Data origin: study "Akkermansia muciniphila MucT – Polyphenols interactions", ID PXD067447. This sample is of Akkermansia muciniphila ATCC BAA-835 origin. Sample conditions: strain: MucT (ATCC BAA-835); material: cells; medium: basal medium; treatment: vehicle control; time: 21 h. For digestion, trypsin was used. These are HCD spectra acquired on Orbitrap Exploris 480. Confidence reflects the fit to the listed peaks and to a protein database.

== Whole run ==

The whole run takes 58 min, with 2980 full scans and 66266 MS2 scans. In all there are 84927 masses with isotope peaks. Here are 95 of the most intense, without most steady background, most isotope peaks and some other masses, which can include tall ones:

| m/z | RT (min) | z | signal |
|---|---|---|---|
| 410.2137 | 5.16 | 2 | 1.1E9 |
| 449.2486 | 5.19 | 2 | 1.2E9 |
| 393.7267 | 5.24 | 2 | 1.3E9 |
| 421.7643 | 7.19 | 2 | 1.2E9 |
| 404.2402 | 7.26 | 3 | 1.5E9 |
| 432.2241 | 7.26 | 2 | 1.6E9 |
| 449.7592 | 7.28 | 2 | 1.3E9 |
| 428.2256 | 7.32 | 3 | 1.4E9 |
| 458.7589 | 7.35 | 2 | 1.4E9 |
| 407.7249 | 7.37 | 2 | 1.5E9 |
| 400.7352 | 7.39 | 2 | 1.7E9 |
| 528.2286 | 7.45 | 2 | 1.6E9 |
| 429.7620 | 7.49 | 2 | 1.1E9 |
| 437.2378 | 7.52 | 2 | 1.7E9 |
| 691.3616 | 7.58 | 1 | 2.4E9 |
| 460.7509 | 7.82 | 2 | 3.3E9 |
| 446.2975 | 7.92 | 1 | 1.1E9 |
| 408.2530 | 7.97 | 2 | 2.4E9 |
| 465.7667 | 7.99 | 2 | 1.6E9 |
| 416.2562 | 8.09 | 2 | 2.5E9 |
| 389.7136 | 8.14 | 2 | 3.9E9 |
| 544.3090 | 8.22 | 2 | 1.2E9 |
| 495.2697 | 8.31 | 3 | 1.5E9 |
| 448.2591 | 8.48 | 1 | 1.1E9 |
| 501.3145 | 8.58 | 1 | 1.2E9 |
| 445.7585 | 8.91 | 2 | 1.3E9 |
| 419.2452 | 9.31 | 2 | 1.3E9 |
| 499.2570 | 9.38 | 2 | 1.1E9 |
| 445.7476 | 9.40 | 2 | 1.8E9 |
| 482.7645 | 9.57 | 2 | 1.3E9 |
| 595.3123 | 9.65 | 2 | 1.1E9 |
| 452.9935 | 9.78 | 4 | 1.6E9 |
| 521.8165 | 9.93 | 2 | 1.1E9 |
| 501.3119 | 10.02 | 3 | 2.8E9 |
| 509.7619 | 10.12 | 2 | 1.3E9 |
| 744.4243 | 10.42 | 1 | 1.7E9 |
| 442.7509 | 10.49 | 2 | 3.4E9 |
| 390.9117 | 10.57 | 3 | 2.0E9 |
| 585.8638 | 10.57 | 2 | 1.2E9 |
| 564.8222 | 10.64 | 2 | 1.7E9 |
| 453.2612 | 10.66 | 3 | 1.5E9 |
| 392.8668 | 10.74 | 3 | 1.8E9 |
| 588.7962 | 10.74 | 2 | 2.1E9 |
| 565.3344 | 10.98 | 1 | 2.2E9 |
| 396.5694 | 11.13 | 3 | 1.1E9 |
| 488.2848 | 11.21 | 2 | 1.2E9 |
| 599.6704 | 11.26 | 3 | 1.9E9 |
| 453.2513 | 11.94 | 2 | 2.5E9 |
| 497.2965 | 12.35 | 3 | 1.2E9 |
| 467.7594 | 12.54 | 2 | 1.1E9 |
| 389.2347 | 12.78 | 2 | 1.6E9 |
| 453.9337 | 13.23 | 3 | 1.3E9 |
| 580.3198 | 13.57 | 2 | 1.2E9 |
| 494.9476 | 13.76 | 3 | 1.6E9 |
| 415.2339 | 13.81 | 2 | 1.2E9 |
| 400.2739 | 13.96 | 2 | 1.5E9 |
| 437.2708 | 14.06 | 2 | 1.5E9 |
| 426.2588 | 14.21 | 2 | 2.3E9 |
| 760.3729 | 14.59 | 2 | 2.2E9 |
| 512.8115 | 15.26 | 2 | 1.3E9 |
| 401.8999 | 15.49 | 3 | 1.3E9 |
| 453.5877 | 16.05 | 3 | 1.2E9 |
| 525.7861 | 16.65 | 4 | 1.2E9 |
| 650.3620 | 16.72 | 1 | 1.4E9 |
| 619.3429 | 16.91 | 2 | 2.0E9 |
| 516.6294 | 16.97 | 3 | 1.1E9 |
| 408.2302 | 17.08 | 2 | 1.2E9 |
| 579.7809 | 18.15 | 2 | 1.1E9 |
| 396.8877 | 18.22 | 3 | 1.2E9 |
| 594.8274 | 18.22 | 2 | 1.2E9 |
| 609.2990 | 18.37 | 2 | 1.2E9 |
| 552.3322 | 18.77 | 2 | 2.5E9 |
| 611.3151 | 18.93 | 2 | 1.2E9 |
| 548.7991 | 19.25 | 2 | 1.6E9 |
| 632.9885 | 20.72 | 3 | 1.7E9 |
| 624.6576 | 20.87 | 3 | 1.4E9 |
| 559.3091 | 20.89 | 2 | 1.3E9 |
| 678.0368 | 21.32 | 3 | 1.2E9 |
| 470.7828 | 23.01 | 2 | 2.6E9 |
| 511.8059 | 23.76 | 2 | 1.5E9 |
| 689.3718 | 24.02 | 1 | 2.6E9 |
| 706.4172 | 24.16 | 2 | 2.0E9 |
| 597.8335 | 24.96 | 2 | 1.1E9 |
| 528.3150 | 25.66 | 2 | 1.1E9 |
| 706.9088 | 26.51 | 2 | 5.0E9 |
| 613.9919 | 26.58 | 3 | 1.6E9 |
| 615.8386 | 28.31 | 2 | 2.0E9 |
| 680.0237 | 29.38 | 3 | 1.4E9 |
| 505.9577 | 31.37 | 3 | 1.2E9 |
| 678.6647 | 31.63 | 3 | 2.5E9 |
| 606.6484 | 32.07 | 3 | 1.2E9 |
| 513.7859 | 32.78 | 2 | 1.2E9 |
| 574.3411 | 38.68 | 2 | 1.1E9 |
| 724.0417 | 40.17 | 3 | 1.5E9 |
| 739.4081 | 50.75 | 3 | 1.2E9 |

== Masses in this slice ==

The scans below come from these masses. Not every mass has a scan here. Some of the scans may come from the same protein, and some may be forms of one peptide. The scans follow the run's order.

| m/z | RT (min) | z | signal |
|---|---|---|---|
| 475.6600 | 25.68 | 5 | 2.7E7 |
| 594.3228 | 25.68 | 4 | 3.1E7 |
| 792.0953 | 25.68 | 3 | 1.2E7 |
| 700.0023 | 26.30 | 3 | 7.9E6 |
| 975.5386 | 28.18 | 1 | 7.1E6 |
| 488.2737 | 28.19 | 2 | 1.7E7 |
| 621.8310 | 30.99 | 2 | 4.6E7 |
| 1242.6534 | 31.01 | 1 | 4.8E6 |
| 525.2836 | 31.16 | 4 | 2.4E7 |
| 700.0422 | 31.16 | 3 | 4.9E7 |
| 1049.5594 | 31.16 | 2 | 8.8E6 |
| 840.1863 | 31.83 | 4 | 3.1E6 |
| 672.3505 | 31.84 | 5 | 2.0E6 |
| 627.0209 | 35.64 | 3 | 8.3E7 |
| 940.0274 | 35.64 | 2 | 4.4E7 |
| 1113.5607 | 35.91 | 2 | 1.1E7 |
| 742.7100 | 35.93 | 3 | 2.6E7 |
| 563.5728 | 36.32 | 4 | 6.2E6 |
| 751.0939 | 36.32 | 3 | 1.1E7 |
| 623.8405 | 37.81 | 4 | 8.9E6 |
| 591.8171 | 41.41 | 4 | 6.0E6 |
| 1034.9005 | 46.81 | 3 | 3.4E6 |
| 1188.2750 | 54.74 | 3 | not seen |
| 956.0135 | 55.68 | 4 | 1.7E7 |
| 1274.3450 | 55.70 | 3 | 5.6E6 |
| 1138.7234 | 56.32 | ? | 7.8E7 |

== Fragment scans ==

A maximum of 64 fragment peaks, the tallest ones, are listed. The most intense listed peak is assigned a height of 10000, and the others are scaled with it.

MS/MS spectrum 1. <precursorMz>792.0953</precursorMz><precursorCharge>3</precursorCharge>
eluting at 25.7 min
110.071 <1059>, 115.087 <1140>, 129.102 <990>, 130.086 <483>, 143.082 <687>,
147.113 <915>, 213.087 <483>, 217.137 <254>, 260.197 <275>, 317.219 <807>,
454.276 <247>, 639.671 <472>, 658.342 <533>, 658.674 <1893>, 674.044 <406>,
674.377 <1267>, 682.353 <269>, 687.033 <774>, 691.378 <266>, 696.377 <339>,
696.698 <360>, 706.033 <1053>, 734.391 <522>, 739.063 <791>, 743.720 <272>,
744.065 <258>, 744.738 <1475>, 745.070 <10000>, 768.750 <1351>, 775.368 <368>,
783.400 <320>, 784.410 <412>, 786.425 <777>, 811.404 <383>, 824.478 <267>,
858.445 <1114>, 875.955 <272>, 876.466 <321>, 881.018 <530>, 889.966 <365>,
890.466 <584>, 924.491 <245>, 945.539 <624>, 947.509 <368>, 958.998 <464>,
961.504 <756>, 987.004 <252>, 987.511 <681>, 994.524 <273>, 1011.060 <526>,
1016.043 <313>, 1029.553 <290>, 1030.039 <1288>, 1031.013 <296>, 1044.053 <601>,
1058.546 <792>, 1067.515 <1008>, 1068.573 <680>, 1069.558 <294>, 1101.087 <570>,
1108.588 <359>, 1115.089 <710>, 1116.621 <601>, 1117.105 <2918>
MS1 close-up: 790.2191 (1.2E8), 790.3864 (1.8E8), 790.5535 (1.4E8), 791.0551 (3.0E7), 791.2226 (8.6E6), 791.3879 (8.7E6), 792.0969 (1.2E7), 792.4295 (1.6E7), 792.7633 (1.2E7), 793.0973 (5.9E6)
Assignments:
* 147.113 = y1+
* 260.197 = y2+
* 317.219 = y3+
* 454.276 = y4+
* 994.524 = y10+
* 744.738 = y21+++
* 143.082 = b2+
* 875.955 = b17++
* 129.102 = y1-H2O+
* 130.086 = y1-NH3+
* 682.353 = b13-NH3++
* 115.087 = a2+
* 786.425 = parent-NH3+++
* 110.071 = Imm-H
Assignment: AAPDMELAGIVRRPGSEAVHGIK [90%]

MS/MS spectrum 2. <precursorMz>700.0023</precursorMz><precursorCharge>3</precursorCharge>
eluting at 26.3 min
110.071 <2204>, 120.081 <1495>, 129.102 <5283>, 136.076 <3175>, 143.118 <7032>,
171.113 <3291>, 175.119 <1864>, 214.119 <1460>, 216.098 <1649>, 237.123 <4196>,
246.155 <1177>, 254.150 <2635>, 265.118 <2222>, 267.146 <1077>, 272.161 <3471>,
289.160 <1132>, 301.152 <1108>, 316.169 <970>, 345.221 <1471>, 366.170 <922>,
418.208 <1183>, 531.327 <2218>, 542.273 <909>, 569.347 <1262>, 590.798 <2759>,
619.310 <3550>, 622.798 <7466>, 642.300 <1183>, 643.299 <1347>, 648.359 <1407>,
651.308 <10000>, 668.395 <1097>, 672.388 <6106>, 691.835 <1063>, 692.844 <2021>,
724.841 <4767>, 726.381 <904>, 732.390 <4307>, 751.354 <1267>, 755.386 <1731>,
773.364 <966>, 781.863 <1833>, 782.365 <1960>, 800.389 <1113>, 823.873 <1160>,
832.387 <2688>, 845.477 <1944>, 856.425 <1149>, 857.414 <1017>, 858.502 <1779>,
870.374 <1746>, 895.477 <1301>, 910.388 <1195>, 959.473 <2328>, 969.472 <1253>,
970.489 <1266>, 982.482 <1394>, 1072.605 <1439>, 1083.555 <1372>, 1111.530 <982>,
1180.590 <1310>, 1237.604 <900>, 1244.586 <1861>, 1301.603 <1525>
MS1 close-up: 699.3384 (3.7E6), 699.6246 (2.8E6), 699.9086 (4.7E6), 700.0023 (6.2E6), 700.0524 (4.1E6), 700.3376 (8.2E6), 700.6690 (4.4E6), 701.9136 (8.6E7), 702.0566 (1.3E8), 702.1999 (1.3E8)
Assignments:
* 175.119 = y1+
* 246.155 = y2+
* 345.221 = y3+
* 531.327 = y5+
* 959.473 = y9+
* 1244.586 = y12+
* 622.798 = y12++
* 1301.603 = y13+
* 651.308 = y13++
* 724.841 = y14++
* 781.863 = y15++
* 832.387 = y16++
* 643.299 = y18+++
* 171.113 = b2+
* 272.161 = b3+
* 895.477 = y9-CH4SO+
* 1180.590 = y12-CH4SO+
* 590.798 = y12-CH4SO++
* 1237.604 = y13-CH4SO+
* 619.310 = y13-CH4SO++
* 642.300 = y13-H2O++
* 692.844 = y14-CH4SO++
* 800.389 = y16-CH4SO++
* 823.873 = y16-NH3++
* 254.150 = b3-H2O+
* 143.118 = a2+
* 216.098 = int(TN)
* 237.123 = int(TY-CO)
* 265.118 = int(TY)
* 110.071 = Imm-H
* 120.081 = Imm-F
* 136.076 = Imm-Y
* 782.365 = y15++ M+1
Assignment: GITYTNFGPGMSM(ox)GHSVVAR [98%]

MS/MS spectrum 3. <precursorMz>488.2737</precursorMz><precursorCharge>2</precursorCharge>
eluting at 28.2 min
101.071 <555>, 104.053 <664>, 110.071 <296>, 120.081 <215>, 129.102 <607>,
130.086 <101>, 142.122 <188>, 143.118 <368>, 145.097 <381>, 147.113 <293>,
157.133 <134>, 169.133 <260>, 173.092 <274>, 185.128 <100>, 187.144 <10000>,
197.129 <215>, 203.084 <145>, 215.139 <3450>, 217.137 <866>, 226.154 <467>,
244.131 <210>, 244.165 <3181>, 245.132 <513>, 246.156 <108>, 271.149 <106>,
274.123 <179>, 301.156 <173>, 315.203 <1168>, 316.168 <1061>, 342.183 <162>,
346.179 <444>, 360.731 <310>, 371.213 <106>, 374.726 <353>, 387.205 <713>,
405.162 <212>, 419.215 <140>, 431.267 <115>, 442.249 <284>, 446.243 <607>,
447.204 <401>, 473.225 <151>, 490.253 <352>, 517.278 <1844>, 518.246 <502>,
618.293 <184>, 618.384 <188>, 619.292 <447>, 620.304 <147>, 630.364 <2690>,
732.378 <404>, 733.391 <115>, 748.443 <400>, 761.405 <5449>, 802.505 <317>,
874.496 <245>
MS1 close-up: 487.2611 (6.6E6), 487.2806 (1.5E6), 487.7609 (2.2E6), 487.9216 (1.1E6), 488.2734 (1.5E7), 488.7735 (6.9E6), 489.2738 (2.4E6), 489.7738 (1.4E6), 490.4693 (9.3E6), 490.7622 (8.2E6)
Assignments:
* 147.113 = y1+
* 244.165 = y2+
* 315.203 = y3+
* 446.243 = y4+
* 517.278 = y5+
* 630.364 = y6+
* 761.405 = y7+
* 874.496 = y8+
* 215.139 = b2+
* 346.179 = b3+
* 732.378 = b7+
* 129.102 = y1-H2O+
* 130.086 = y1-NH3+
* 226.154 = y2-H2O+
* 197.129 = b2-H2O+
* 187.144 = a2+
* 157.133 = int(LA-CO)
* 185.128 = int(LA)
* 203.084 = int(AM)
* 217.137 = int(LM-CO)
* 245.132 = int(LM)
* 274.123 = int(AMA)
* 316.168 = int(MLA)
* 387.205 = int(LAMA)
* 104.053 = Imm-M
Assignment: TLMLAMAPK [99%]

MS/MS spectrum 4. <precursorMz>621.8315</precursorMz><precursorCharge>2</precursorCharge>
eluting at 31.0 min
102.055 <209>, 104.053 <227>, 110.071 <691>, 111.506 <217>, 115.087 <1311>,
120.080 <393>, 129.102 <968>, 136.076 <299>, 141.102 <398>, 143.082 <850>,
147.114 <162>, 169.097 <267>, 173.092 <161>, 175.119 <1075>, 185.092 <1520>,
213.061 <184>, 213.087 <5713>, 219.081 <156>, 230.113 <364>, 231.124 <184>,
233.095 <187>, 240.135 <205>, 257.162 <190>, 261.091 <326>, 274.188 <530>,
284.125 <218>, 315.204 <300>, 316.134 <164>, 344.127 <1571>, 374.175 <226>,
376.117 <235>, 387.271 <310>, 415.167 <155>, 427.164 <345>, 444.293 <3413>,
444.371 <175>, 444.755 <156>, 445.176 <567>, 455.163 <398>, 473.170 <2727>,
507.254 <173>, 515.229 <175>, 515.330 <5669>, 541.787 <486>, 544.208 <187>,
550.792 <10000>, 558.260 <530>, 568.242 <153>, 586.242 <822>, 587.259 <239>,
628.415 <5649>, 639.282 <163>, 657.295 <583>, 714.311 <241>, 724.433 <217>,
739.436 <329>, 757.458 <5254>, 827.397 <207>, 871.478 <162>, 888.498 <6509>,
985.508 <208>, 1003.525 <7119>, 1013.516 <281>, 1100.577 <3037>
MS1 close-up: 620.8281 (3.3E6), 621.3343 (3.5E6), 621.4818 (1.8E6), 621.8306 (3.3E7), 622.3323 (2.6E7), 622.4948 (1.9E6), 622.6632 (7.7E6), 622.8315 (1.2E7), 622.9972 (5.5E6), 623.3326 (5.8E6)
Assignments:
* 175.119 = y1+
* 274.188 = y2+
* 387.271 = y3+
* 444.293 = y4+
* 515.330 = y5+
* 628.415 = y6+
* 757.458 = y7+
* 888.498 = y8+
* 444.755 = y8++
* 1003.525 = y9+
* 1100.577 = y10+
* 550.792 = y10++
* 143.082 = b2+
* 240.135 = b3+
* 257.162 = y2-NH3+
* 871.478 = y8-NH3+
* 985.508 = y9-H2O+
* 541.787 = y10-H2O++
* 115.087 = a2+
* 141.102 = int(AP-CO)
* 169.097 = int(AP)
* 185.092 = int(PD-CO)
* 213.087 = int(PD)
* 233.095 = int(ME-CO)
* 261.091 = int(ME)
* 284.125 = int(APD)
* 344.127 = int(PDM)
* 374.175 = int(MEL)
* 376.117 = int(DME)
* 415.167 = int(APDM)
* 473.170 = int(PDME)
* 657.295 = int(PDMELA)
* 102.055 = Imm-E
* 104.053 = Imm-M
Assignment: AAPDMELAGIVR [99%]

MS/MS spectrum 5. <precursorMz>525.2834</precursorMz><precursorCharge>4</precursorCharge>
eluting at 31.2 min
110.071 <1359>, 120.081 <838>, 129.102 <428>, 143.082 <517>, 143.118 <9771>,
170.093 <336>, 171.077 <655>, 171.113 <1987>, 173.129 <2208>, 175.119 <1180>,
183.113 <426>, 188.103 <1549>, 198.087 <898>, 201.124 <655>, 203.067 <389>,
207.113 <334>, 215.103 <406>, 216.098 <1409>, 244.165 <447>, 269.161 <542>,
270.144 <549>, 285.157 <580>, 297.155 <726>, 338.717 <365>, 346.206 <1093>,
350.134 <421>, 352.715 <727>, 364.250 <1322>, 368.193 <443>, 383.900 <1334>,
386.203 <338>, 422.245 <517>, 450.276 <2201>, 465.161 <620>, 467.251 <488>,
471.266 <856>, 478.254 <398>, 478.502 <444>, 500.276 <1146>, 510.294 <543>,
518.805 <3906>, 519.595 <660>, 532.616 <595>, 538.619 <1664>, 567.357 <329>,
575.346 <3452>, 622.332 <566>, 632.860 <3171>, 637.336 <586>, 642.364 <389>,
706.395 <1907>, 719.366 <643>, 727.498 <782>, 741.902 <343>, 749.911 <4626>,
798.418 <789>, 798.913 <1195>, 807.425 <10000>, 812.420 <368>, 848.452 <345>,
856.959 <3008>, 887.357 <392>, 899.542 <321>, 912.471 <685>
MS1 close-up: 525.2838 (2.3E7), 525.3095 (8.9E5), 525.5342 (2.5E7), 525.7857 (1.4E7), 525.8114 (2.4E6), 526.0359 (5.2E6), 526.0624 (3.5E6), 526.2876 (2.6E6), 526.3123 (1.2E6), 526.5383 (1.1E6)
Assignments:
* 175.119 = y1+
* 727.498 = y6+
* 364.250 = y6++
* 899.542 = y8+
* 450.276 = y8++
* 518.805 = y9++
* 346.206 = y9+++
* 575.346 = y10++
* 383.900 = y10+++
* 632.860 = y11++
* 422.245 = y11+++
* 706.395 = y12++
* 471.266 = y12+++
* 749.911 = y13++
* 500.276 = y13+++
* 807.425 = y14++
* 538.619 = y14+++
* 856.959 = y15++
* 171.113 = b2+
* 285.157 = b3+
* 386.203 = b4+
* 510.294 = y9-NH3++
* 798.418 = y14-H2O++
* 798.913 = y14-NH3++
* 848.452 = y15-NH3++
* 368.193 = b4-H2O+
* 143.118 = a2+
* 173.129 = int(TV-CO)
* 183.113 = int(TV-H2O)
* 188.103 = int(NT-CO)
* 198.087 = int(NT-H2O)
* 201.124 = int(TV)
* 203.067 = int(DS)
* 215.103 = int(VD)
* 216.098 = int(NT)
* 350.134 = int(DSF)
* 465.161 = int(DSFD)
* 110.071 = Imm-H
* 120.081 = Imm-F
Assignment: GINTVDSFDIHGDIVALRR [99%]

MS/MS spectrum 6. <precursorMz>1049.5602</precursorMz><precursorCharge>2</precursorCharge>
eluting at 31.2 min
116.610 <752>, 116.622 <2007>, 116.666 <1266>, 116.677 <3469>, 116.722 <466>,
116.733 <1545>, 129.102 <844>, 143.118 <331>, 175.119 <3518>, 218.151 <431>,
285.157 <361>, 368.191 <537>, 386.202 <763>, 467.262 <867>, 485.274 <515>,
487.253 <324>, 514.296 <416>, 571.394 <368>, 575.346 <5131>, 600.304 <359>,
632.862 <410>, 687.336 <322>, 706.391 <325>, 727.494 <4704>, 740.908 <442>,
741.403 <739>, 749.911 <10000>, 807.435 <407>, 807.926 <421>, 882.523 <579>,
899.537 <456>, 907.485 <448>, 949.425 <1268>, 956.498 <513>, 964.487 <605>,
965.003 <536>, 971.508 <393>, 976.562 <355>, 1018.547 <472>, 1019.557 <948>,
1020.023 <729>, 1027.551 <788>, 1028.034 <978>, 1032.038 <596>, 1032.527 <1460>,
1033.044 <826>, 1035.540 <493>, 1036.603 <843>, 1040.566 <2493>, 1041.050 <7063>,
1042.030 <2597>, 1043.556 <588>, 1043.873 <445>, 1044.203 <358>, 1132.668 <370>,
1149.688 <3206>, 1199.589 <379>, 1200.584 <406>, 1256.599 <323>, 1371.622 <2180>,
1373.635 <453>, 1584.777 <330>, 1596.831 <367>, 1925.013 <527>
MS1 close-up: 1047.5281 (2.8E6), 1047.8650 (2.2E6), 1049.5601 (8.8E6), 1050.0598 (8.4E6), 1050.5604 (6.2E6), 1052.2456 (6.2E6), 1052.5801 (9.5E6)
Same neutral mass as scan 5, in a different charge state and at about the same time. The peaks in common include that scan's y1+, y6+, y8+, y10++, y11++, y12++, y13++ and y14++.
Assignments:
* 175.119 = y1+
* 727.494 = y6+
* 899.537 = y8+
* 1036.603 = y9+
* 1149.688 = y10+
* 575.346 = y10++
* 632.862 = y11++
* 706.391 = y12++
* 749.911 = y13++
* 807.435 = y14++
* 907.485 = y16++
* 285.157 = b3+
* 386.202 = b4+
* 485.274 = b5+
* 600.304 = b6+
* 687.336 = b7+
* 949.425 = b9+
* 1199.589 = b11+
* 1256.599 = b12+
* 1371.622 = b13+
* 882.523 = y8-NH3+
* 1132.668 = y10-NH3+
* 740.908 = y13-H2O++
* 741.403 = y13-NH3++
* 1596.831 = y14-NH3+
* 368.191 = b4-H2O+
* 467.262 = b5-H2O+
* 143.118 = a2+
* 1040.566 = parent-H2O++
* 1041.050 = parent-NH3++
* 1200.584 = b11+ M+1
Assignment: GINTVDSFDIHGDIVALRR [99%]

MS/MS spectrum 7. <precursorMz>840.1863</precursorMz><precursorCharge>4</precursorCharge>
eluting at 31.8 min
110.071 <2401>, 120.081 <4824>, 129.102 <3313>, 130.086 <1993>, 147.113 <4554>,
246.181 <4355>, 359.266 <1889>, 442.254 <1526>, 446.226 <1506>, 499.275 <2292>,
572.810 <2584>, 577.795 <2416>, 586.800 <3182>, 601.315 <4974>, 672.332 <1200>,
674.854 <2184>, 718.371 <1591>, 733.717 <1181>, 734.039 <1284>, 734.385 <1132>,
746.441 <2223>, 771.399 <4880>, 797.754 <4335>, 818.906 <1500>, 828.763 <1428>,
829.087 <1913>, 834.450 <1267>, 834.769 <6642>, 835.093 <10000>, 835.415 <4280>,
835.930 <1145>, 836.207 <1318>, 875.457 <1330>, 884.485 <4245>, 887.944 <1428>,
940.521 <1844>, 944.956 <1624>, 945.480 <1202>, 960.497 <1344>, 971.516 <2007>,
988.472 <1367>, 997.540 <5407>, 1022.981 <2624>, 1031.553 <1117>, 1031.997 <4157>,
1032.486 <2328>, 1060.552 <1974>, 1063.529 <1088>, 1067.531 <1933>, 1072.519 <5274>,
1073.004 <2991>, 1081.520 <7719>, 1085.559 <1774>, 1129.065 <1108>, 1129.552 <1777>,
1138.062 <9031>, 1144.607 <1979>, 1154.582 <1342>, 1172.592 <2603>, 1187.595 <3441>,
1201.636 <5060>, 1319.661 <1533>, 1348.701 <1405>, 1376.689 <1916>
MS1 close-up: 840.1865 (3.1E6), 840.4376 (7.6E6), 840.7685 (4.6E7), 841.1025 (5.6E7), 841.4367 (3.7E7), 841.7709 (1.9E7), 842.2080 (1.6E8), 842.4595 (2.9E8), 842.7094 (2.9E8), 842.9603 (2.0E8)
Assignments:
* 1060.552 = y10+
* 446.226 = b9++
* 733.717 = b21+++
* 828.763 = b24+++
* 835.930 = parent-NH3++++
* 110.071 = Imm-H
Assignment: RPGSEAVHGIKTVSDVEELGHVDAALLCTPTR [60%]
Looks chimeric with: ETRVDAVLSNSFGFGGHNSSVIVK [z=3] - y1+ 147.113, y2+ 246.181, y3+ 359.266, b6+ 672.332, y7+ 746.441, b7+ 771.399, b8+ 884.485, y9+ 940.521, b9+ 971.516, y10+ 997.540, b10+ 1085.559, y11+ 1144.607, b11+ 1172.592, y12+ 1201.636, b12+ 1319.661, y13+ 1348.701, b13+ 1376.689

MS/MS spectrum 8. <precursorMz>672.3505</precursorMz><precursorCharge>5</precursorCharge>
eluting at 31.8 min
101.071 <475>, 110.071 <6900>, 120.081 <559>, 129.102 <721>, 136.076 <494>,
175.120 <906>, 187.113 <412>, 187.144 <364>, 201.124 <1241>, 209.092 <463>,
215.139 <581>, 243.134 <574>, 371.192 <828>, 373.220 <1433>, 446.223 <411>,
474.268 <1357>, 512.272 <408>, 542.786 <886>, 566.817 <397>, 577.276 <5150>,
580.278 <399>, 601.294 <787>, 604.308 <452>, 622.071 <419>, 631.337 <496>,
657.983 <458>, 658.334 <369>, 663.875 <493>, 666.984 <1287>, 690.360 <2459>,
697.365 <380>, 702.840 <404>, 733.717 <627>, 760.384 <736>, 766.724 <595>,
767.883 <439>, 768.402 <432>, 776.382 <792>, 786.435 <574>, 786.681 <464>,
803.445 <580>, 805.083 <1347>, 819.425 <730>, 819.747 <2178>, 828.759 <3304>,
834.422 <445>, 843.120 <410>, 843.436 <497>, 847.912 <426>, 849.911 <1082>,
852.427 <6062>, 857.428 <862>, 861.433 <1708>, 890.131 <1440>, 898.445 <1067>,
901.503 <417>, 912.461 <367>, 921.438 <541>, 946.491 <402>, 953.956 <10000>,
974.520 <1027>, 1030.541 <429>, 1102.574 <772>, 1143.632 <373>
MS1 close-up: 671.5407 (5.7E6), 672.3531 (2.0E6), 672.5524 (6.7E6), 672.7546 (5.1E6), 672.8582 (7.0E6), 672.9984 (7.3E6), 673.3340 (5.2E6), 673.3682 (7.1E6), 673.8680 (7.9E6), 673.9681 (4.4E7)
Assignments:
* 175.120 = y1+
* 373.220 = y3+
* 187.113 = y3++
* 474.268 = y4+
* 577.276 = y5+
* 690.360 = y6+
* 803.445 = y7+
* 912.461 = y17++
* 697.365 = b7+
* 834.422 = b8+
* 446.223 = b9++
* 566.817 = b11++
* 512.272 = b15+++
* 946.491 = b18++
* 733.717 = b21+++
* 766.724 = b22+++
* 805.083 = b23+++
* 828.759 = b24+++
* 852.427 = b25+++
* 890.131 = b26+++
* 580.278 = b6-H2O+
* 201.124 = int(TV)
* 110.071 = Imm-H
Assignment: RPGSEAVHGIKTVSDVEELGHVDAALLCTPTR [99%]
Looks chimeric with: LEQLTEDLLDR [z=2] - b2+ 243.134, b3+ 371.192, y6+ 760.384, y7+ 861.433, y8+ 974.520, y9+ 1102.574

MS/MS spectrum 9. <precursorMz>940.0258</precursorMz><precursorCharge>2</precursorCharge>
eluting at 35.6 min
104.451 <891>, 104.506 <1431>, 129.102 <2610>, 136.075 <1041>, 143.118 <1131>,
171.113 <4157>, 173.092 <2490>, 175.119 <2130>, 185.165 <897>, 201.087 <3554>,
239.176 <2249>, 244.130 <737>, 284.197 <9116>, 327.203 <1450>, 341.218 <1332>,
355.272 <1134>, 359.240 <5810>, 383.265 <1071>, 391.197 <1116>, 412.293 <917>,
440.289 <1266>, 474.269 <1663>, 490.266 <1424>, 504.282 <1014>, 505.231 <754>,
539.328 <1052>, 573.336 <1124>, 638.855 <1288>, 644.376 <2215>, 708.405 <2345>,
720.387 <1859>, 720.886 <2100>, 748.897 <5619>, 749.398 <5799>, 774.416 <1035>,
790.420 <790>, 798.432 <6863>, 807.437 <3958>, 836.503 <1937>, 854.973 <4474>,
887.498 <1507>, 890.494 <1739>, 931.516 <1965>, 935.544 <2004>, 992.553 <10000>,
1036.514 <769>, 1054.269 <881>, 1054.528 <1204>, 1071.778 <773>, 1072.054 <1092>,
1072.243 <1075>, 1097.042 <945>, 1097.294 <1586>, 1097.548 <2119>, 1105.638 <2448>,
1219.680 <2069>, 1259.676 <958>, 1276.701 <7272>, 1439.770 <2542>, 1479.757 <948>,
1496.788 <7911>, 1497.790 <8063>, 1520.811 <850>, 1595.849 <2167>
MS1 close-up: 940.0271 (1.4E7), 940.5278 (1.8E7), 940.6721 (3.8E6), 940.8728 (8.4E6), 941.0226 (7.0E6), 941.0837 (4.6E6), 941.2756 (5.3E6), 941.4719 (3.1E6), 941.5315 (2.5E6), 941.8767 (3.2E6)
Assignments:
* 175.119 = y1+
* 359.240 = y3+
* 474.269 = y4+
* 573.336 = y5+
* 644.376 = y6+
* 807.437 = y7+
* 992.553 = y9+
* 1105.638 = y10+
* 1219.680 = y11+
* 1276.701 = y12+
* 638.855 = y12++
* 1439.770 = y13+
* 720.387 = y13++
* 1496.788 = y14+
* 748.897 = y14++
* 1595.849 = y15+
* 798.432 = y15++
* 854.973 = y16++
* 890.494 = y17++
* 171.113 = b2+
* 284.197 = b3+
* 383.265 = b4+
* 440.289 = b5+
* 774.416 = b8+
* 887.498 = b9+
* 1520.811 = b15+
* 1259.676 = y12-NH3+
* 1479.757 = y14-NH3+
* 143.118 = a2+
* 355.272 = a4+
* 412.293 = a5+
* 931.516 = parent-NH3++
* 341.218 = int(AIVG)
* 136.075 = Imm-Y
* 720.886 = y13++ M+1
* 749.398 = y14++ M+1
* 1497.790 = y14+ M+1
Assignment: VAIVGYGNIGKYAVDALR [99%]

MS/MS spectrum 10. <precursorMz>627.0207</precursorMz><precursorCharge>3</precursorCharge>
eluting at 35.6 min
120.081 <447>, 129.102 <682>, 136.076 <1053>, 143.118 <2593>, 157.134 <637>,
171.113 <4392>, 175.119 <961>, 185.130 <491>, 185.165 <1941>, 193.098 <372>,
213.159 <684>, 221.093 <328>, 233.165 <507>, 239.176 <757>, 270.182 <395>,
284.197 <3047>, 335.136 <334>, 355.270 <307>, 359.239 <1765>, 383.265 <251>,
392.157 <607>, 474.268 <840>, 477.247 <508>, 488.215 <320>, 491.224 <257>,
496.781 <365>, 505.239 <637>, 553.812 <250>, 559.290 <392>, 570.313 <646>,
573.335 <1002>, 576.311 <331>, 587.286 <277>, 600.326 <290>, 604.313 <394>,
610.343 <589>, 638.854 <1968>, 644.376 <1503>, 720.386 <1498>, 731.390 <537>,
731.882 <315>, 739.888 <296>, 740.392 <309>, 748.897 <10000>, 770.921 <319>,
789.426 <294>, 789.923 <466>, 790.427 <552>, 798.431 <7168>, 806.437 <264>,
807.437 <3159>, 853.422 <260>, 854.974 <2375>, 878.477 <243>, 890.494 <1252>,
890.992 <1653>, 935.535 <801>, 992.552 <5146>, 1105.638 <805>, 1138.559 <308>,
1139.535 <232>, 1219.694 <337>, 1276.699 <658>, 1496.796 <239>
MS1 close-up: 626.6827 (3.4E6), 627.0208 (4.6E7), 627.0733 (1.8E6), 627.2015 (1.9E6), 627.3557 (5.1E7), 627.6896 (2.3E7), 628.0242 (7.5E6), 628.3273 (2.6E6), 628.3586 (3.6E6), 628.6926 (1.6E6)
Same neutral mass as scan 9, in a different charge state and at about the same time. The peaks in common include scan 9's y12+, y12++, y13++, y14+, y14++, y15++, y16++ and y17++.
Assignments:
* 175.119 = y1+
* 359.239 = y3+
* 474.268 = y4+
* 573.335 = y5+
* 644.376 = y6+
* 807.437 = y7+
* 935.535 = y8+
* 992.552 = y9+
* 496.781 = y9++
* 1105.638 = y10+
* 610.343 = y11++
* 1276.699 = y12+
* 638.854 = y12++
* 720.386 = y13++
* 1496.796 = y14+
* 748.897 = y14++
* 798.431 = y15++
* 854.974 = y16++
* 890.494 = y17++
* 171.113 = b2+
* 284.197 = b3+
* 383.265 = b4+
* 789.426 = y7-H2O+
* 739.888 = y14-H2O++
* 789.923 = y15-NH3++
* 143.118 = a2+
* 355.270 = a4+
* 157.134 = int(AI-CO)
* 185.130 = int(AI)
* 185.165 = int(IV-CO)
* 193.098 = int(GY-CO)
* 213.159 = int(IV)
* 221.093 = int(GY)
* 270.182 = int(IVG)
* 335.136 = int(YGN)
* 392.157 = int(GYGN)
* 136.076 = Imm-Y
* 740.392 = y14-H2O++ M+1
* 790.427 = y15-NH3++ M+1
* 890.992 = y17++ M+1
Assignment: VAIVGYGNIGKYAVDALR [99%]

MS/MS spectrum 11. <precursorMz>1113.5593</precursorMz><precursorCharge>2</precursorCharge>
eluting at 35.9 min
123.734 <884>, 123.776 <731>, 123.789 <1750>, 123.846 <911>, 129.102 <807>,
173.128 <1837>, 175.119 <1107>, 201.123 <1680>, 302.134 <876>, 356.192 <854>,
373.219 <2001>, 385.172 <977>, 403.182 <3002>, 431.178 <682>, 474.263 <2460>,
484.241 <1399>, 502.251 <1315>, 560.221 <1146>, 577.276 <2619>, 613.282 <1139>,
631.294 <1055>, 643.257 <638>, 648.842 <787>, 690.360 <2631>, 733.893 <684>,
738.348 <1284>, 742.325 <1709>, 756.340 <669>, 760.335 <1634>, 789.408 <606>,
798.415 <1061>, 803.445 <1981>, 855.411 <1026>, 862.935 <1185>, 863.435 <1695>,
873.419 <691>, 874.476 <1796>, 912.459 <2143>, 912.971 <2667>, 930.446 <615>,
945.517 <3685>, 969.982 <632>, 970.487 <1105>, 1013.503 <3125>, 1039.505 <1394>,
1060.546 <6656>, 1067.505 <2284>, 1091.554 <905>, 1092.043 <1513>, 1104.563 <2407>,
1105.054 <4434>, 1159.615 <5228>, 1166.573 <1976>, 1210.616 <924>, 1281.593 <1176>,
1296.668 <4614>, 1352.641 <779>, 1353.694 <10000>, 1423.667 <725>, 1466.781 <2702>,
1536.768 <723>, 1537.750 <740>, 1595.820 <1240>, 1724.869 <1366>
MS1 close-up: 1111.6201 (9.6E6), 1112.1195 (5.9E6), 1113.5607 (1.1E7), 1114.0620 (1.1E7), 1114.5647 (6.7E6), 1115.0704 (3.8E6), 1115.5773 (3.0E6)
Compared with scan 8, this peptide measures about 1131.61 Da lighter. Shared peaks include scan 8's y1+, y3+, y4+, y5+, y6+ and y7+.
Assignments:
* 175.119 = y1+
* 373.219 = y3+
* 474.263 = y4+
* 577.276 = y5+
* 690.360 = y6+
* 803.445 = y7+
* 874.476 = y8+
* 945.517 = y9+
* 1060.546 = y10+
* 1159.615 = y11+
* 1296.668 = y12+
* 648.842 = y12++
* 1353.694 = y13+
* 1466.781 = y14+
* 733.893 = y14++
* 1595.820 = y15+
* 798.415 = y15++
* 1724.869 = y16+
* 862.935 = y16++
* 969.982 = y18++
* 1013.503 = y19++
* 201.123 = b2+
* 403.182 = b4+
* 502.251 = b5+
* 631.294 = b6+
* 760.335 = b7+
* 873.419 = b8+
* 930.446 = b9+
* 1067.505 = b10+
* 1166.573 = b11+
* 1281.593 = b12+
* 1352.641 = b13+
* 1423.667 = b14+
* 356.192 = y3-NH3+
* 789.408 = y15-H2O++
* 385.172 = b4-H2O+
* 484.241 = b5-H2O+
* 613.282 = b6-H2O+
* 742.325 = b7-H2O+
* 855.411 = b8-H2O+
* 173.128 = a2+
* 1039.505 = a10+
* 1105.054 = parent-NH3++
* 302.134 = int(VSD)
* 431.178 = int(SDVE)
* 863.435 = y16++ M+1
* 970.487 = y18++ M+1
Assignment: TVSDVEELGHVDAALLCTPTR [99%]

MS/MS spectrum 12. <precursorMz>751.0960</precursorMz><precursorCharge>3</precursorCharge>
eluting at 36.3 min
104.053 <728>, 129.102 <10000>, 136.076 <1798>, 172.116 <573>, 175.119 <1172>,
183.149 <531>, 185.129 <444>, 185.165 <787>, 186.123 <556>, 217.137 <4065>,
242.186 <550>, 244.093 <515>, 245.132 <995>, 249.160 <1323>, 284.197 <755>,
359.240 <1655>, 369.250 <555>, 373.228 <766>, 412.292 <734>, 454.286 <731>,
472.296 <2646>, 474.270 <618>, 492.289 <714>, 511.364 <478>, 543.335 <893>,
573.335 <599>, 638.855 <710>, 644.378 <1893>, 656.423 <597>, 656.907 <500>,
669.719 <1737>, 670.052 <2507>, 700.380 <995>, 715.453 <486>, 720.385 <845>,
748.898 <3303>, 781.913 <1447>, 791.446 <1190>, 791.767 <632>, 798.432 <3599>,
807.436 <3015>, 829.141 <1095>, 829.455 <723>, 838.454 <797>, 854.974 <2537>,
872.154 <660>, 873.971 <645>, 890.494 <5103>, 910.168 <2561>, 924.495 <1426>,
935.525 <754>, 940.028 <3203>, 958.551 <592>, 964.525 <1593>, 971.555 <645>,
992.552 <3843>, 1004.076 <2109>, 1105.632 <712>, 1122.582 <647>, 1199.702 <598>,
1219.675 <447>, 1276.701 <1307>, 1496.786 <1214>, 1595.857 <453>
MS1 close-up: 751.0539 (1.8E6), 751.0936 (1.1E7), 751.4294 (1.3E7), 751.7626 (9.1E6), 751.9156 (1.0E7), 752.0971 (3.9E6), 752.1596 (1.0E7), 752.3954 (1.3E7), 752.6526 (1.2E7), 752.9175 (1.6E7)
Compared with scan 10, this peptide measures about 372.23 Da heavier. Shared peaks include that scan's y12+, y12++, y13++, y14+, y14++, y15++, y16++ and y17++. Shifted by that mass: that scan's b2+ to 543.335 (b5+ here), b3+ to 656.423 (b6+ here).
Assignments:
* 175.119 = y1+
* 359.240 = y3+
* 474.270 = y4+
* 573.335 = y5+
* 644.378 = y6+
* 807.436 = y7+
* 935.525 = y8+
* 992.552 = y9+
* 1105.632 = y10+
* 1219.675 = y11+
* 1276.701 = y12+
* 638.855 = y12++
* 720.385 = y13++
* 1496.786 = y14+
* 748.898 = y14++
* 1595.857 = y15+
* 798.432 = y15++
* 854.974 = y16++
* 890.494 = y17++
* 940.028 = y18++
* 1004.076 = y19++
* 669.719 = y19+++
* 245.132 = b2+
* 373.228 = b3+
* 472.296 = b4+
* 543.335 = b5+
* 656.423 = b6+
* 454.286 = b4-H2O+
* 958.551 = b9-NH3+
* 217.137 = a2+
* 185.129 = int(AI)
* 186.123 = int(GK)
* 242.186 = int(IK)
* 284.197 = int(VAI)
* 412.292 = int(IKVA)
* 104.053 = Imm-M
* 136.076 = Imm-Y
* 670.052 = y19+++ M+1
Assignment: MIKVAIVGYGNIGKYAVDALR [99%]

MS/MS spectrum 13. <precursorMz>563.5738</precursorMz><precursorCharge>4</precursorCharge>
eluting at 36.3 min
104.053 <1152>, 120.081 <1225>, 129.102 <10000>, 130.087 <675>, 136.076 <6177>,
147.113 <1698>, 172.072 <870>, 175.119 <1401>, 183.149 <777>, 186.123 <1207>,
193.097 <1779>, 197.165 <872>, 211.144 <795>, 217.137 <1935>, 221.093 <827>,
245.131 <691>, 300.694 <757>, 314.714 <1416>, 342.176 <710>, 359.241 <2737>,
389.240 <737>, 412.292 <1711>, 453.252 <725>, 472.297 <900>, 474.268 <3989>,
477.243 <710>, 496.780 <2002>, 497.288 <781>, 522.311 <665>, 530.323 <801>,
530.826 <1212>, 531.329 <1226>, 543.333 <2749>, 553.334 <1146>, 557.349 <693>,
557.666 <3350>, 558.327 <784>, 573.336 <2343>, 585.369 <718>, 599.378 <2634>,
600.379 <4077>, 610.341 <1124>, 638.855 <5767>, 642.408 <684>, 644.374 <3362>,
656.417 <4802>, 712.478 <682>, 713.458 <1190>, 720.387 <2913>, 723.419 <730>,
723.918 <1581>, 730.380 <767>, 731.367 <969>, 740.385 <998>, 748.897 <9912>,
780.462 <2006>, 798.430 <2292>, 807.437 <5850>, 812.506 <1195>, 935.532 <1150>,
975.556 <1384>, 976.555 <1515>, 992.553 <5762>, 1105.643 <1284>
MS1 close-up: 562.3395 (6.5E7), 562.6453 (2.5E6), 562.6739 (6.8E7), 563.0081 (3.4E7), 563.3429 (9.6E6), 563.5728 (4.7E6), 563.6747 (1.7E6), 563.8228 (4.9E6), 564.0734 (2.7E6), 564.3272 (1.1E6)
The same neutral mass as scan 12, at another charge and at about the same time. Recurring here: that scan's y7+, y8+, y9+, y10+, y12++, y13++, y14++ and y15++.
Assignments:
* 175.119 = y1+
* 359.241 = y3+
* 474.268 = y4+
* 573.336 = y5+
* 644.374 = y6+
* 807.437 = y7+
* 935.532 = y8+
* 992.553 = y9+
* 496.780 = y9++
* 1105.643 = y10+
* 610.341 = y11++
* 638.855 = y12++
* 720.387 = y13++
* 748.897 = y14++
* 798.430 = y15++
* 245.131 = b2+
* 472.297 = b4+
* 543.333 = b5+
* 656.417 = b6+
* 812.506 = b8+
* 740.385 = y14-NH3++
* 217.137 = a2+
* 172.072 = int(GN)
* 186.123 = int(GK)
* 193.097 = int(GY-CO)
* 221.093 = int(GY)
* 342.176 = int(GNIG)
* 412.292 = int(IKVA)
* 104.053 = Imm-M
* 136.076 = Imm-Y
Assignment: MIKVAIVGYGNIGKYAVDALR [99%]

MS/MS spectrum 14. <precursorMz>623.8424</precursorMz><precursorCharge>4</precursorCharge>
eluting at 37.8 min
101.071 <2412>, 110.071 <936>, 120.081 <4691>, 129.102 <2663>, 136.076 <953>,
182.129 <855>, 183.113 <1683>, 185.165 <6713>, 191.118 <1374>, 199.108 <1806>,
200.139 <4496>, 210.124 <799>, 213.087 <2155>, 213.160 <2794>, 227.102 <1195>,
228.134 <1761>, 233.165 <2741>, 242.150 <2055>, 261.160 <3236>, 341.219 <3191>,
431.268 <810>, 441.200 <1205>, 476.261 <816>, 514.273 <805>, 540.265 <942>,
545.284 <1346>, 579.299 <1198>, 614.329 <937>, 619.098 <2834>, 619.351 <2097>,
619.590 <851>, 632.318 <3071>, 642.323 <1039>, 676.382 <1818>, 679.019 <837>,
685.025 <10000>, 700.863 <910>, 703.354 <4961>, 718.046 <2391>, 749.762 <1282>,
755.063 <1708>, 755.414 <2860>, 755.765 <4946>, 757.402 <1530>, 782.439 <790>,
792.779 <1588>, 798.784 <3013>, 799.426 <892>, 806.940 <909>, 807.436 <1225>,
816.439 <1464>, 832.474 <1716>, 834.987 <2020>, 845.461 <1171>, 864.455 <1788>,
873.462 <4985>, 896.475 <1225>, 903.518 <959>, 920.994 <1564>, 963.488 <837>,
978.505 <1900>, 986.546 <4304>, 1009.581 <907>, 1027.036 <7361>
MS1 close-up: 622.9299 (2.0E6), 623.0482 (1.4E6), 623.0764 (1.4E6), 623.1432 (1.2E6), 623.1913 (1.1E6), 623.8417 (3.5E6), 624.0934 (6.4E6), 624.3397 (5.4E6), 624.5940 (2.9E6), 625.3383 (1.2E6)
Assignments:
* 676.382 = y5+
* 832.474 = y7+
* 579.299 = y10++
* 700.863 = y12++
* 757.402 = y13++
* 806.940 = y14++
* 864.455 = y15++
* 920.994 = y16++
* 614.329 = y16+++
* 978.505 = y17++
* 1027.036 = y18++
* 685.025 = y18+++
* 718.046 = y19+++
* 213.160 = b2+
* 341.219 = b3+
* 129.102 = y1-H2O+
* 545.284 = y4-H2O+
* 476.261 = y8-H2O++
* 185.165 = a2+
* 619.590 = parent-NH3++++
* 441.200 = int(PDID)
* 540.265 = int(PDIDV)
* 101.071 = Imm-Q
* 110.071 = Imm-H
* 807.436 = y14++ M+1
Assignment: VLQVPDIDVLKDMGHGVLMERK [99%]

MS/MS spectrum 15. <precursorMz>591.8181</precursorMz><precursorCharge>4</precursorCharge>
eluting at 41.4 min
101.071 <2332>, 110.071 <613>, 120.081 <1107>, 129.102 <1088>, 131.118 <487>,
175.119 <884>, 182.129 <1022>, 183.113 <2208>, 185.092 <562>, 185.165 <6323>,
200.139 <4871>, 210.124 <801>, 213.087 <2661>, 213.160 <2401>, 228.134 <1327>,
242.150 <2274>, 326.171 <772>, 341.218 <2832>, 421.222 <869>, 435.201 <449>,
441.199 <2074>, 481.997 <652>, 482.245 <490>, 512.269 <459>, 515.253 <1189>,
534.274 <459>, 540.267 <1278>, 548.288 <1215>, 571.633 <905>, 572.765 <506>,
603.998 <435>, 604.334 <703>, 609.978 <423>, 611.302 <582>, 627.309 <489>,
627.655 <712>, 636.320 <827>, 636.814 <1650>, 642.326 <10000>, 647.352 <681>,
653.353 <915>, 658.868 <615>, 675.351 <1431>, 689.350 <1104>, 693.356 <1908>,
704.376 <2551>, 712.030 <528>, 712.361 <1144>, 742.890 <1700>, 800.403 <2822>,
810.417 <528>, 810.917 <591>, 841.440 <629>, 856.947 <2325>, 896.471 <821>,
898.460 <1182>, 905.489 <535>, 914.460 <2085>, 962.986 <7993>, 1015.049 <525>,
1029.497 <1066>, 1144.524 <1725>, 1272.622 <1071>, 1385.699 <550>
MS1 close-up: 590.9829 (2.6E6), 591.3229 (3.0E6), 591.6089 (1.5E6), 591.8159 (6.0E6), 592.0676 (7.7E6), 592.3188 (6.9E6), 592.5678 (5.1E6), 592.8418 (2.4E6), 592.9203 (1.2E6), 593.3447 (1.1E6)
Relative to scan 14, this peptide measures about 128.10 Da lighter. Shared peaks include that scan's b2+ and b3+. Shifted by that mass, divided by the ion's charge: scan 14's y5+ to 548.288 (y4+ here), y7+ to 704.376 (y6+ here), y10++ to 515.253 (y9++ here), y12++ to 636.814 (y11++ here), y13++ to 693.356 (y12++ here).
Assignments:
* 175.119 = y1+
* 435.201 = y3+
* 548.288 = y4+
* 647.352 = y5+
* 704.376 = y6+
* 841.440 = y7+
* 421.222 = y7++
* 898.460 = y8+
* 1029.497 = y9+
* 515.253 = y9++
* 1144.524 = y10+
* 572.765 = y10++
* 1272.622 = y11+
* 636.814 = y11++
* 1385.699 = y12+
* 693.356 = y12++
* 742.890 = y13++
* 800.403 = y14++
* 856.947 = y15++
* 571.633 = y15+++
* 914.460 = y16++
* 609.978 = y16+++
* 962.986 = y17++
* 642.326 = y17+++
* 675.351 = y18+++
* 213.160 = b2+
* 341.218 = b3+
* 185.165 = a2+
* 185.092 = int(PD-CO)
* 200.139 = int(QV-CO)
* 213.087 = int(PD)
* 228.134 = int(QV)
* 242.150 = int(LQ)
* 326.171 = int(PDI)
* 441.199 = int(PDID)
* 540.267 = int(PDIDV)
* 653.353 = int(PDIDVL)
* 101.071 = Imm-Q
* 110.071 = Imm-H
Assignment: VLQVPDIDVLKDMGHGVLMER [99%]

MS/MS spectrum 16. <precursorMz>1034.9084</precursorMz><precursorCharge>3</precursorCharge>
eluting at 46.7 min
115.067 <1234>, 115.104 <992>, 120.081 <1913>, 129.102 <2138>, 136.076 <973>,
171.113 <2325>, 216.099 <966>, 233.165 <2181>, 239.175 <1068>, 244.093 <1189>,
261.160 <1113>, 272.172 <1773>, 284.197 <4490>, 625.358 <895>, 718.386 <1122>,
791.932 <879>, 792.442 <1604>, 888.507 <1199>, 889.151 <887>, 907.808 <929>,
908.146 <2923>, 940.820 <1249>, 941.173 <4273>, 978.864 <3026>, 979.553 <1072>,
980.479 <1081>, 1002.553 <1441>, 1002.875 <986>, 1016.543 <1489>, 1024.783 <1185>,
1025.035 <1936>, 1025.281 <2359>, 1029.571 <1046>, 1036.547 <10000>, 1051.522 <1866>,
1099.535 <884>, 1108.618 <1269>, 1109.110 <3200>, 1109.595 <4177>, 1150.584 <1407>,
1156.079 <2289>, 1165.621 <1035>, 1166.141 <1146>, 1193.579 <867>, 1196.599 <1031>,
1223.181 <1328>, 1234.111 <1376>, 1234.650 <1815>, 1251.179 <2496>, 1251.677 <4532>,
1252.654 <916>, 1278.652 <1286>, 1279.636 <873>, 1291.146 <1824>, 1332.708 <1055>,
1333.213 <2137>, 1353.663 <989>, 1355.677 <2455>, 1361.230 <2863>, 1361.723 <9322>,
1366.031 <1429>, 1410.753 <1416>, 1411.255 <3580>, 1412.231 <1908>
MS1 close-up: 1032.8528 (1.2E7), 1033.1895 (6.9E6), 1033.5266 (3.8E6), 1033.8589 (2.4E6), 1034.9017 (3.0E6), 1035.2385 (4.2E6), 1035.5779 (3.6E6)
Compared with scan 10, the neutral mass is about 1223.66 Da heavier. Recurring here: that scan's b2+ and b3+. Moved by the same mass, divided by the ion's charge: scan 10's y9++ to 1108.618 (y21++ here).
Assignments:
* 888.507 = y8+
* 791.932 = y15++
* 1108.618 = y21++
* 171.113 = b2+
* 284.197 = b3+
* 136.076 = Imm-Y
* 1109.110 = y21++ M+1
Assignment: VAIVGYGNIGKYAVDALRAAPDMELAGIVR [60%]

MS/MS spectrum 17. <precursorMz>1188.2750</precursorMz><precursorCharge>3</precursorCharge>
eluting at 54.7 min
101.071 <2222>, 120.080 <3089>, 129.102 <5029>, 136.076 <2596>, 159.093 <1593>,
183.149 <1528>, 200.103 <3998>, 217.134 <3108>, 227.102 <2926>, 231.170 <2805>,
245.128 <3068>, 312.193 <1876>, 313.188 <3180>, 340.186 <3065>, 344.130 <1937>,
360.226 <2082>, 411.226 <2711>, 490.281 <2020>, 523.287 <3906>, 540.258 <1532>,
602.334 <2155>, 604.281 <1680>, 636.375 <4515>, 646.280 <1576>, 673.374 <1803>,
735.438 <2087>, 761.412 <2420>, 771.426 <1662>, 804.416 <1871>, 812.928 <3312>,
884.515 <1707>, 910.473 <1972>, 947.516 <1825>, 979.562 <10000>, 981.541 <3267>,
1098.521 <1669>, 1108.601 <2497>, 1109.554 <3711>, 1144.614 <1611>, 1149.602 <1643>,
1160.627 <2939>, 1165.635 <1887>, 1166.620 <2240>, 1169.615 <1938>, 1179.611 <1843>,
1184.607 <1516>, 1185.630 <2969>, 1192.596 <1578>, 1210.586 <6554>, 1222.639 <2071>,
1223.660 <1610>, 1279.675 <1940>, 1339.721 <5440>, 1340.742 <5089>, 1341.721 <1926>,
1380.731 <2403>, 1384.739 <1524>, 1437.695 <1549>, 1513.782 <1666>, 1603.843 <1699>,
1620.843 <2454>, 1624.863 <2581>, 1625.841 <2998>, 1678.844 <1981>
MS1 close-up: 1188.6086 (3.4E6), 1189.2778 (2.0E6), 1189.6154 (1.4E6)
Assignments:
* 231.170 = y2+
* 1185.630 = y10+
* 1339.721 = y12+
* 602.334 = b6+
* 673.374 = b7+
* 1210.586 = b12+
* 1620.843 = b16+
* 540.258 = b11-H2O++
* 1192.596 = b12-H2O+
* 101.071 = Imm-Q
* 120.080 = Imm-F
* 136.076 = Imm-Y
Assignment: ASMKLAAGCYTLPEIAPMDFLPGDREELIAQLV [60%]

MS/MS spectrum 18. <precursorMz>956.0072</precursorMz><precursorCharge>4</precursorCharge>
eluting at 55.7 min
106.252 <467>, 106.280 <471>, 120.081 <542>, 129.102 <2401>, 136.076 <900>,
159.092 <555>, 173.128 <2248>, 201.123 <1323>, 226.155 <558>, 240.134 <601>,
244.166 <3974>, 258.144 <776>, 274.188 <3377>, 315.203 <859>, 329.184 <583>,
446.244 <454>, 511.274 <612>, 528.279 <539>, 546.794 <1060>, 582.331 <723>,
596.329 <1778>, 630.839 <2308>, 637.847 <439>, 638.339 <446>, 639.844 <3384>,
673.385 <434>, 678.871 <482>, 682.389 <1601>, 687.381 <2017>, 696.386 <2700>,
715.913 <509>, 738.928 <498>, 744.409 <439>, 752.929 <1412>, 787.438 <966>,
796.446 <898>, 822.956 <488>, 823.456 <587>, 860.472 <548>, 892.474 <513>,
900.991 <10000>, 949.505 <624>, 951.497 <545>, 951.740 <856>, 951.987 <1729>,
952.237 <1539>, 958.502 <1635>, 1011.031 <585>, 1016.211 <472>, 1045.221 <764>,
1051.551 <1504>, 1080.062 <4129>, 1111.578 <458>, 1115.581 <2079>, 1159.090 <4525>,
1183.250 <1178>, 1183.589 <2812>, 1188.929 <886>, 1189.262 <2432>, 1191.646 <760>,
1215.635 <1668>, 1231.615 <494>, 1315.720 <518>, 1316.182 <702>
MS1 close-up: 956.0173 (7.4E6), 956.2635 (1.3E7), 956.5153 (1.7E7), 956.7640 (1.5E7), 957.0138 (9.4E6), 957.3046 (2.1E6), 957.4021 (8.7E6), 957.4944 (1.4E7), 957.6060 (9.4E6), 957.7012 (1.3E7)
Relative to scan 3, the neutral mass is about 2845.47 Da heavier. Recurring here: that scan's y2+, y3+ and y4+.
Assignments:
* 244.166 = y2+
* 315.203 = y3+
* 446.244 = y4+
* 715.913 = y13++
* 900.991 = y17++
* 958.502 = y18++
* 1051.551 = y19++
* 1080.062 = y20++
* 1115.581 = y21++
* 1159.090 = y22++
* 1215.635 = y23++
* 201.123 = b2+
* 258.144 = b3+
* 329.184 = b4+
* 528.279 = b6+
* 511.274 = b10++
* 546.794 = b11++
* 1191.646 = b12+
* 596.329 = b12++
* 639.844 = b13++
* 696.386 = b14++
* 752.929 = b15++
* 796.446 = b16++
* 860.472 = b18++
* 1011.031 = b20++
* 949.505 = b28+++
* 129.102 = y1-H2O+
* 226.155 = y2-H2O+
* 892.474 = y17-NH3++
* 240.134 = b3-H2O+
* 630.839 = b13-H2O++
* 687.381 = b14-H2O++
* 744.409 = b15-NH3++
* 787.438 = b16-H2O++
* 822.956 = b17-H2O++
* 823.456 = b17-NH3++
* 173.128 = a2+
* 951.497 = parent-H2O++++
* 159.092 = Imm-W
* 951.740 = parent-H2O++++ M+1
* 951.987 = parent-H2O++++ M+2
* 952.237 = parent-H2O++++ M+3
Assignment: SLGAQAIKHDAVSIISAGWDPGTDSVIRTLMLAMAPK [99%]

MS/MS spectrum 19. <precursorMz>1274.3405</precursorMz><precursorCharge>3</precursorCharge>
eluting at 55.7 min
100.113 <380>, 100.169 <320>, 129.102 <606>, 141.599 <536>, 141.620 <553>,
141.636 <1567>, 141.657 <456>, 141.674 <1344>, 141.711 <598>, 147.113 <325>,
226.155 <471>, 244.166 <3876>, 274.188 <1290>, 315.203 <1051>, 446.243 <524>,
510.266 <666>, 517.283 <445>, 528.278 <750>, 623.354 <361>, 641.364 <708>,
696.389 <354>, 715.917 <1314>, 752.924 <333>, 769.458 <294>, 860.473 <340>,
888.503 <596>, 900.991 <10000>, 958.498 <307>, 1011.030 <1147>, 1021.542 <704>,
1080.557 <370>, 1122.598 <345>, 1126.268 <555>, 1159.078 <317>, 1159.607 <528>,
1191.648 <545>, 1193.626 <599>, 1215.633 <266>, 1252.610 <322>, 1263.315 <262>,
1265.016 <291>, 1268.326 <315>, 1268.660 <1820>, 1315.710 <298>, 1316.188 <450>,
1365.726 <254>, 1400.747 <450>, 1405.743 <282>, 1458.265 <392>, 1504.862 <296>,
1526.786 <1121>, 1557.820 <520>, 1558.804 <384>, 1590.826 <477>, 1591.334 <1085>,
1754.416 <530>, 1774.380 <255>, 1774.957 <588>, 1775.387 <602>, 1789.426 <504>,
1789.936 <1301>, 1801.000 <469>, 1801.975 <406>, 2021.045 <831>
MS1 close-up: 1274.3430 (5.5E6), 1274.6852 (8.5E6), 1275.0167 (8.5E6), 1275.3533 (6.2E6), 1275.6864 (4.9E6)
Same neutral mass as scan 18, in a different charge state and at about the same time. The peaks in common include scan 18's y2+, y3+, y4+, y13++, y17++, y18++, y22++ and y23++.
Assignments:
* 147.113 = y1+
* 244.166 = y2+
* 315.203 = y3+
* 446.243 = y4+
* 517.283 = y5+
* 715.917 = y13++
* 900.991 = y17++
* 958.498 = y18++
* 1159.078 = y22++
* 1215.633 = y23++
* 1400.747 = y27++
* 1458.265 = y28++
* 1526.786 = y29++
* 1590.826 = y30++
* 528.278 = b6+
* 641.364 = b7+
* 769.458 = b8+
* 1021.542 = b10+
* 1191.648 = b12+
* 696.389 = b14++
* 1504.862 = b15+
* 752.924 = b15++
* 860.473 = b18++
* 2021.045 = b20+
* 1011.030 = b20++
* 1789.426 = b35++
* 129.102 = y1-H2O+
* 226.155 = y2-H2O+
* 510.266 = b6-H2O+
* 623.354 = b7-H2O+
* 888.503 = b9-H2O+
* 1268.326 = parent-H2O+++
* 1268.660 = parent-NH3+++
* 1591.334 = y30++ M+1
* 1789.936 = b35++ M+1
Assignment: SLGAQAIKHDAVSIISAGWDPGTDSVIRTLMLAMAPK [90%]

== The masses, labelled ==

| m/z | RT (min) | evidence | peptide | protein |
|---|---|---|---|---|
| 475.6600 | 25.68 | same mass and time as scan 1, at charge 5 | AAPDMELAGIVRRPGSEAVHGIK | Meso-diaminopimelate D-dehydrogenase (B2UPE1) |
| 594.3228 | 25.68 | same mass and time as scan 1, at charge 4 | AAPDMELAGIVRRPGSEAVHGIK | Meso-diaminopimelate D-dehydrogenase (B2UPE1) |
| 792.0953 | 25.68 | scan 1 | AAPDMELAGIVRRPGSEAVHGIK | Meso-diaminopimelate D-dehydrogenase (B2UPE1) |
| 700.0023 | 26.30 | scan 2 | GITYTNFGPGMSM(ox)GHSVVAR | Meso-diaminopimelate D-dehydrogenase (B2UPE1) |
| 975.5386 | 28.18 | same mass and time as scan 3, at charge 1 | TLMLAMAPK | Meso-diaminopimelate D-dehydrogenase (B2UPE1) |
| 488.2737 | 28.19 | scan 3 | TLMLAMAPK | Meso-diaminopimelate D-dehydrogenase (B2UPE1) |
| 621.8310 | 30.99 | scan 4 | AAPDMELAGIVR | Meso-diaminopimelate D-dehydrogenase (B2UPE1) |
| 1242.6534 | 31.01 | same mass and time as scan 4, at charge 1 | AAPDMELAGIVR | Meso-diaminopimelate D-dehydrogenase (B2UPE1) |
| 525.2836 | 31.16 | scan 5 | GINTVDSFDIHGDIVALRR | Meso-diaminopimelate D-dehydrogenase (B2UPE1) |
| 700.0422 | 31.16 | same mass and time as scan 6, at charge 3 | GINTVDSFDIHGDIVALRR | Meso-diaminopimelate D-dehydrogenase (B2UPE1) |
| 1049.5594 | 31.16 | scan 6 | GINTVDSFDIHGDIVALRR | Meso-diaminopimelate D-dehydrogenase (B2UPE1) |
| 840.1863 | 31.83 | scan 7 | RPGSEAVHGIKTVSDVEELGHVDAALLCTPTR (uncertain) | Meso-diaminopimelate D-dehydrogenase (B2UPE1), if the peptide is right |
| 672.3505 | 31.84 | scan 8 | RPGSEAVHGIKTVSDVEELGHVDAALLCTPTR | Meso-diaminopimelate D-dehydrogenase (B2UPE1) |
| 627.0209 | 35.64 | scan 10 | VAIVGYGNIGKYAVDALR | Meso-diaminopimelate D-dehydrogenase (B2UPE1) |
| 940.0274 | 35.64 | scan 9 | VAIVGYGNIGKYAVDALR | Meso-diaminopimelate D-dehydrogenase (B2UPE1) |
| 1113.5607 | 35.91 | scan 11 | TVSDVEELGHVDAALLCTPTR | Meso-diaminopimelate D-dehydrogenase (B2UPE1) |
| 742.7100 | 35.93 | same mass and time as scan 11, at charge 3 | TVSDVEELGHVDAALLCTPTR | Meso-diaminopimelate D-dehydrogenase (B2UPE1) |
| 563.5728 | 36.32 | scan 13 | MIKVAIVGYGNIGKYAVDALR | Meso-diaminopimelate D-dehydrogenase (B2UPE1) |
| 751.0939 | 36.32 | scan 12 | MIKVAIVGYGNIGKYAVDALR | Meso-diaminopimelate D-dehydrogenase (B2UPE1) |
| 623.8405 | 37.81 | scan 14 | VLQVPDIDVLKDMGHGVLMERK | Meso-diaminopimelate D-dehydrogenase (B2UPE1) |
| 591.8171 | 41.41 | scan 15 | VLQVPDIDVLKDMGHGVLMER | Meso-diaminopimelate D-dehydrogenase (B2UPE1) |
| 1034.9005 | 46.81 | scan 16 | VAIVGYGNIGKYAVDALRAAPDMELAGIVR (uncertain) | Meso-diaminopimelate D-dehydrogenase (B2UPE1), if the peptide is right |
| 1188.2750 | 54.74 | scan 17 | ASMKLAAGCYTLPEIAPMDFLPGDREELIAQLV (uncertain) | Meso-diaminopimelate D-dehydrogenase (B2UPE1), if the peptide is right |
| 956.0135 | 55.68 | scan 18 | SLGAQAIKHDAVSIISAGWDPGTDSVIRTLMLAMAPK | Meso-diaminopimelate D-dehydrogenase (B2UPE1) |
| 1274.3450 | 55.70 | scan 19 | SLGAQAIKHDAVSIISAGWDPGTDSVIRTLMLAMAPK | Meso-diaminopimelate D-dehydrogenase (B2UPE1) |
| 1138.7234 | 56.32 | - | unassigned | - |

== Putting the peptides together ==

- Scans 1, 2, 3, 4, 5, 6, 8, 9, 10, 11, 12, 13, 14, 15, 18 and 19: 12 peptides of Meso-diaminopimelate D-dehydrogenase (Amuc_0581, B2UPE1). These scans cover residues 1-65, 78-153 and 207-228 of its 293 residues. Scans 7, 16 and 17 may belong here too.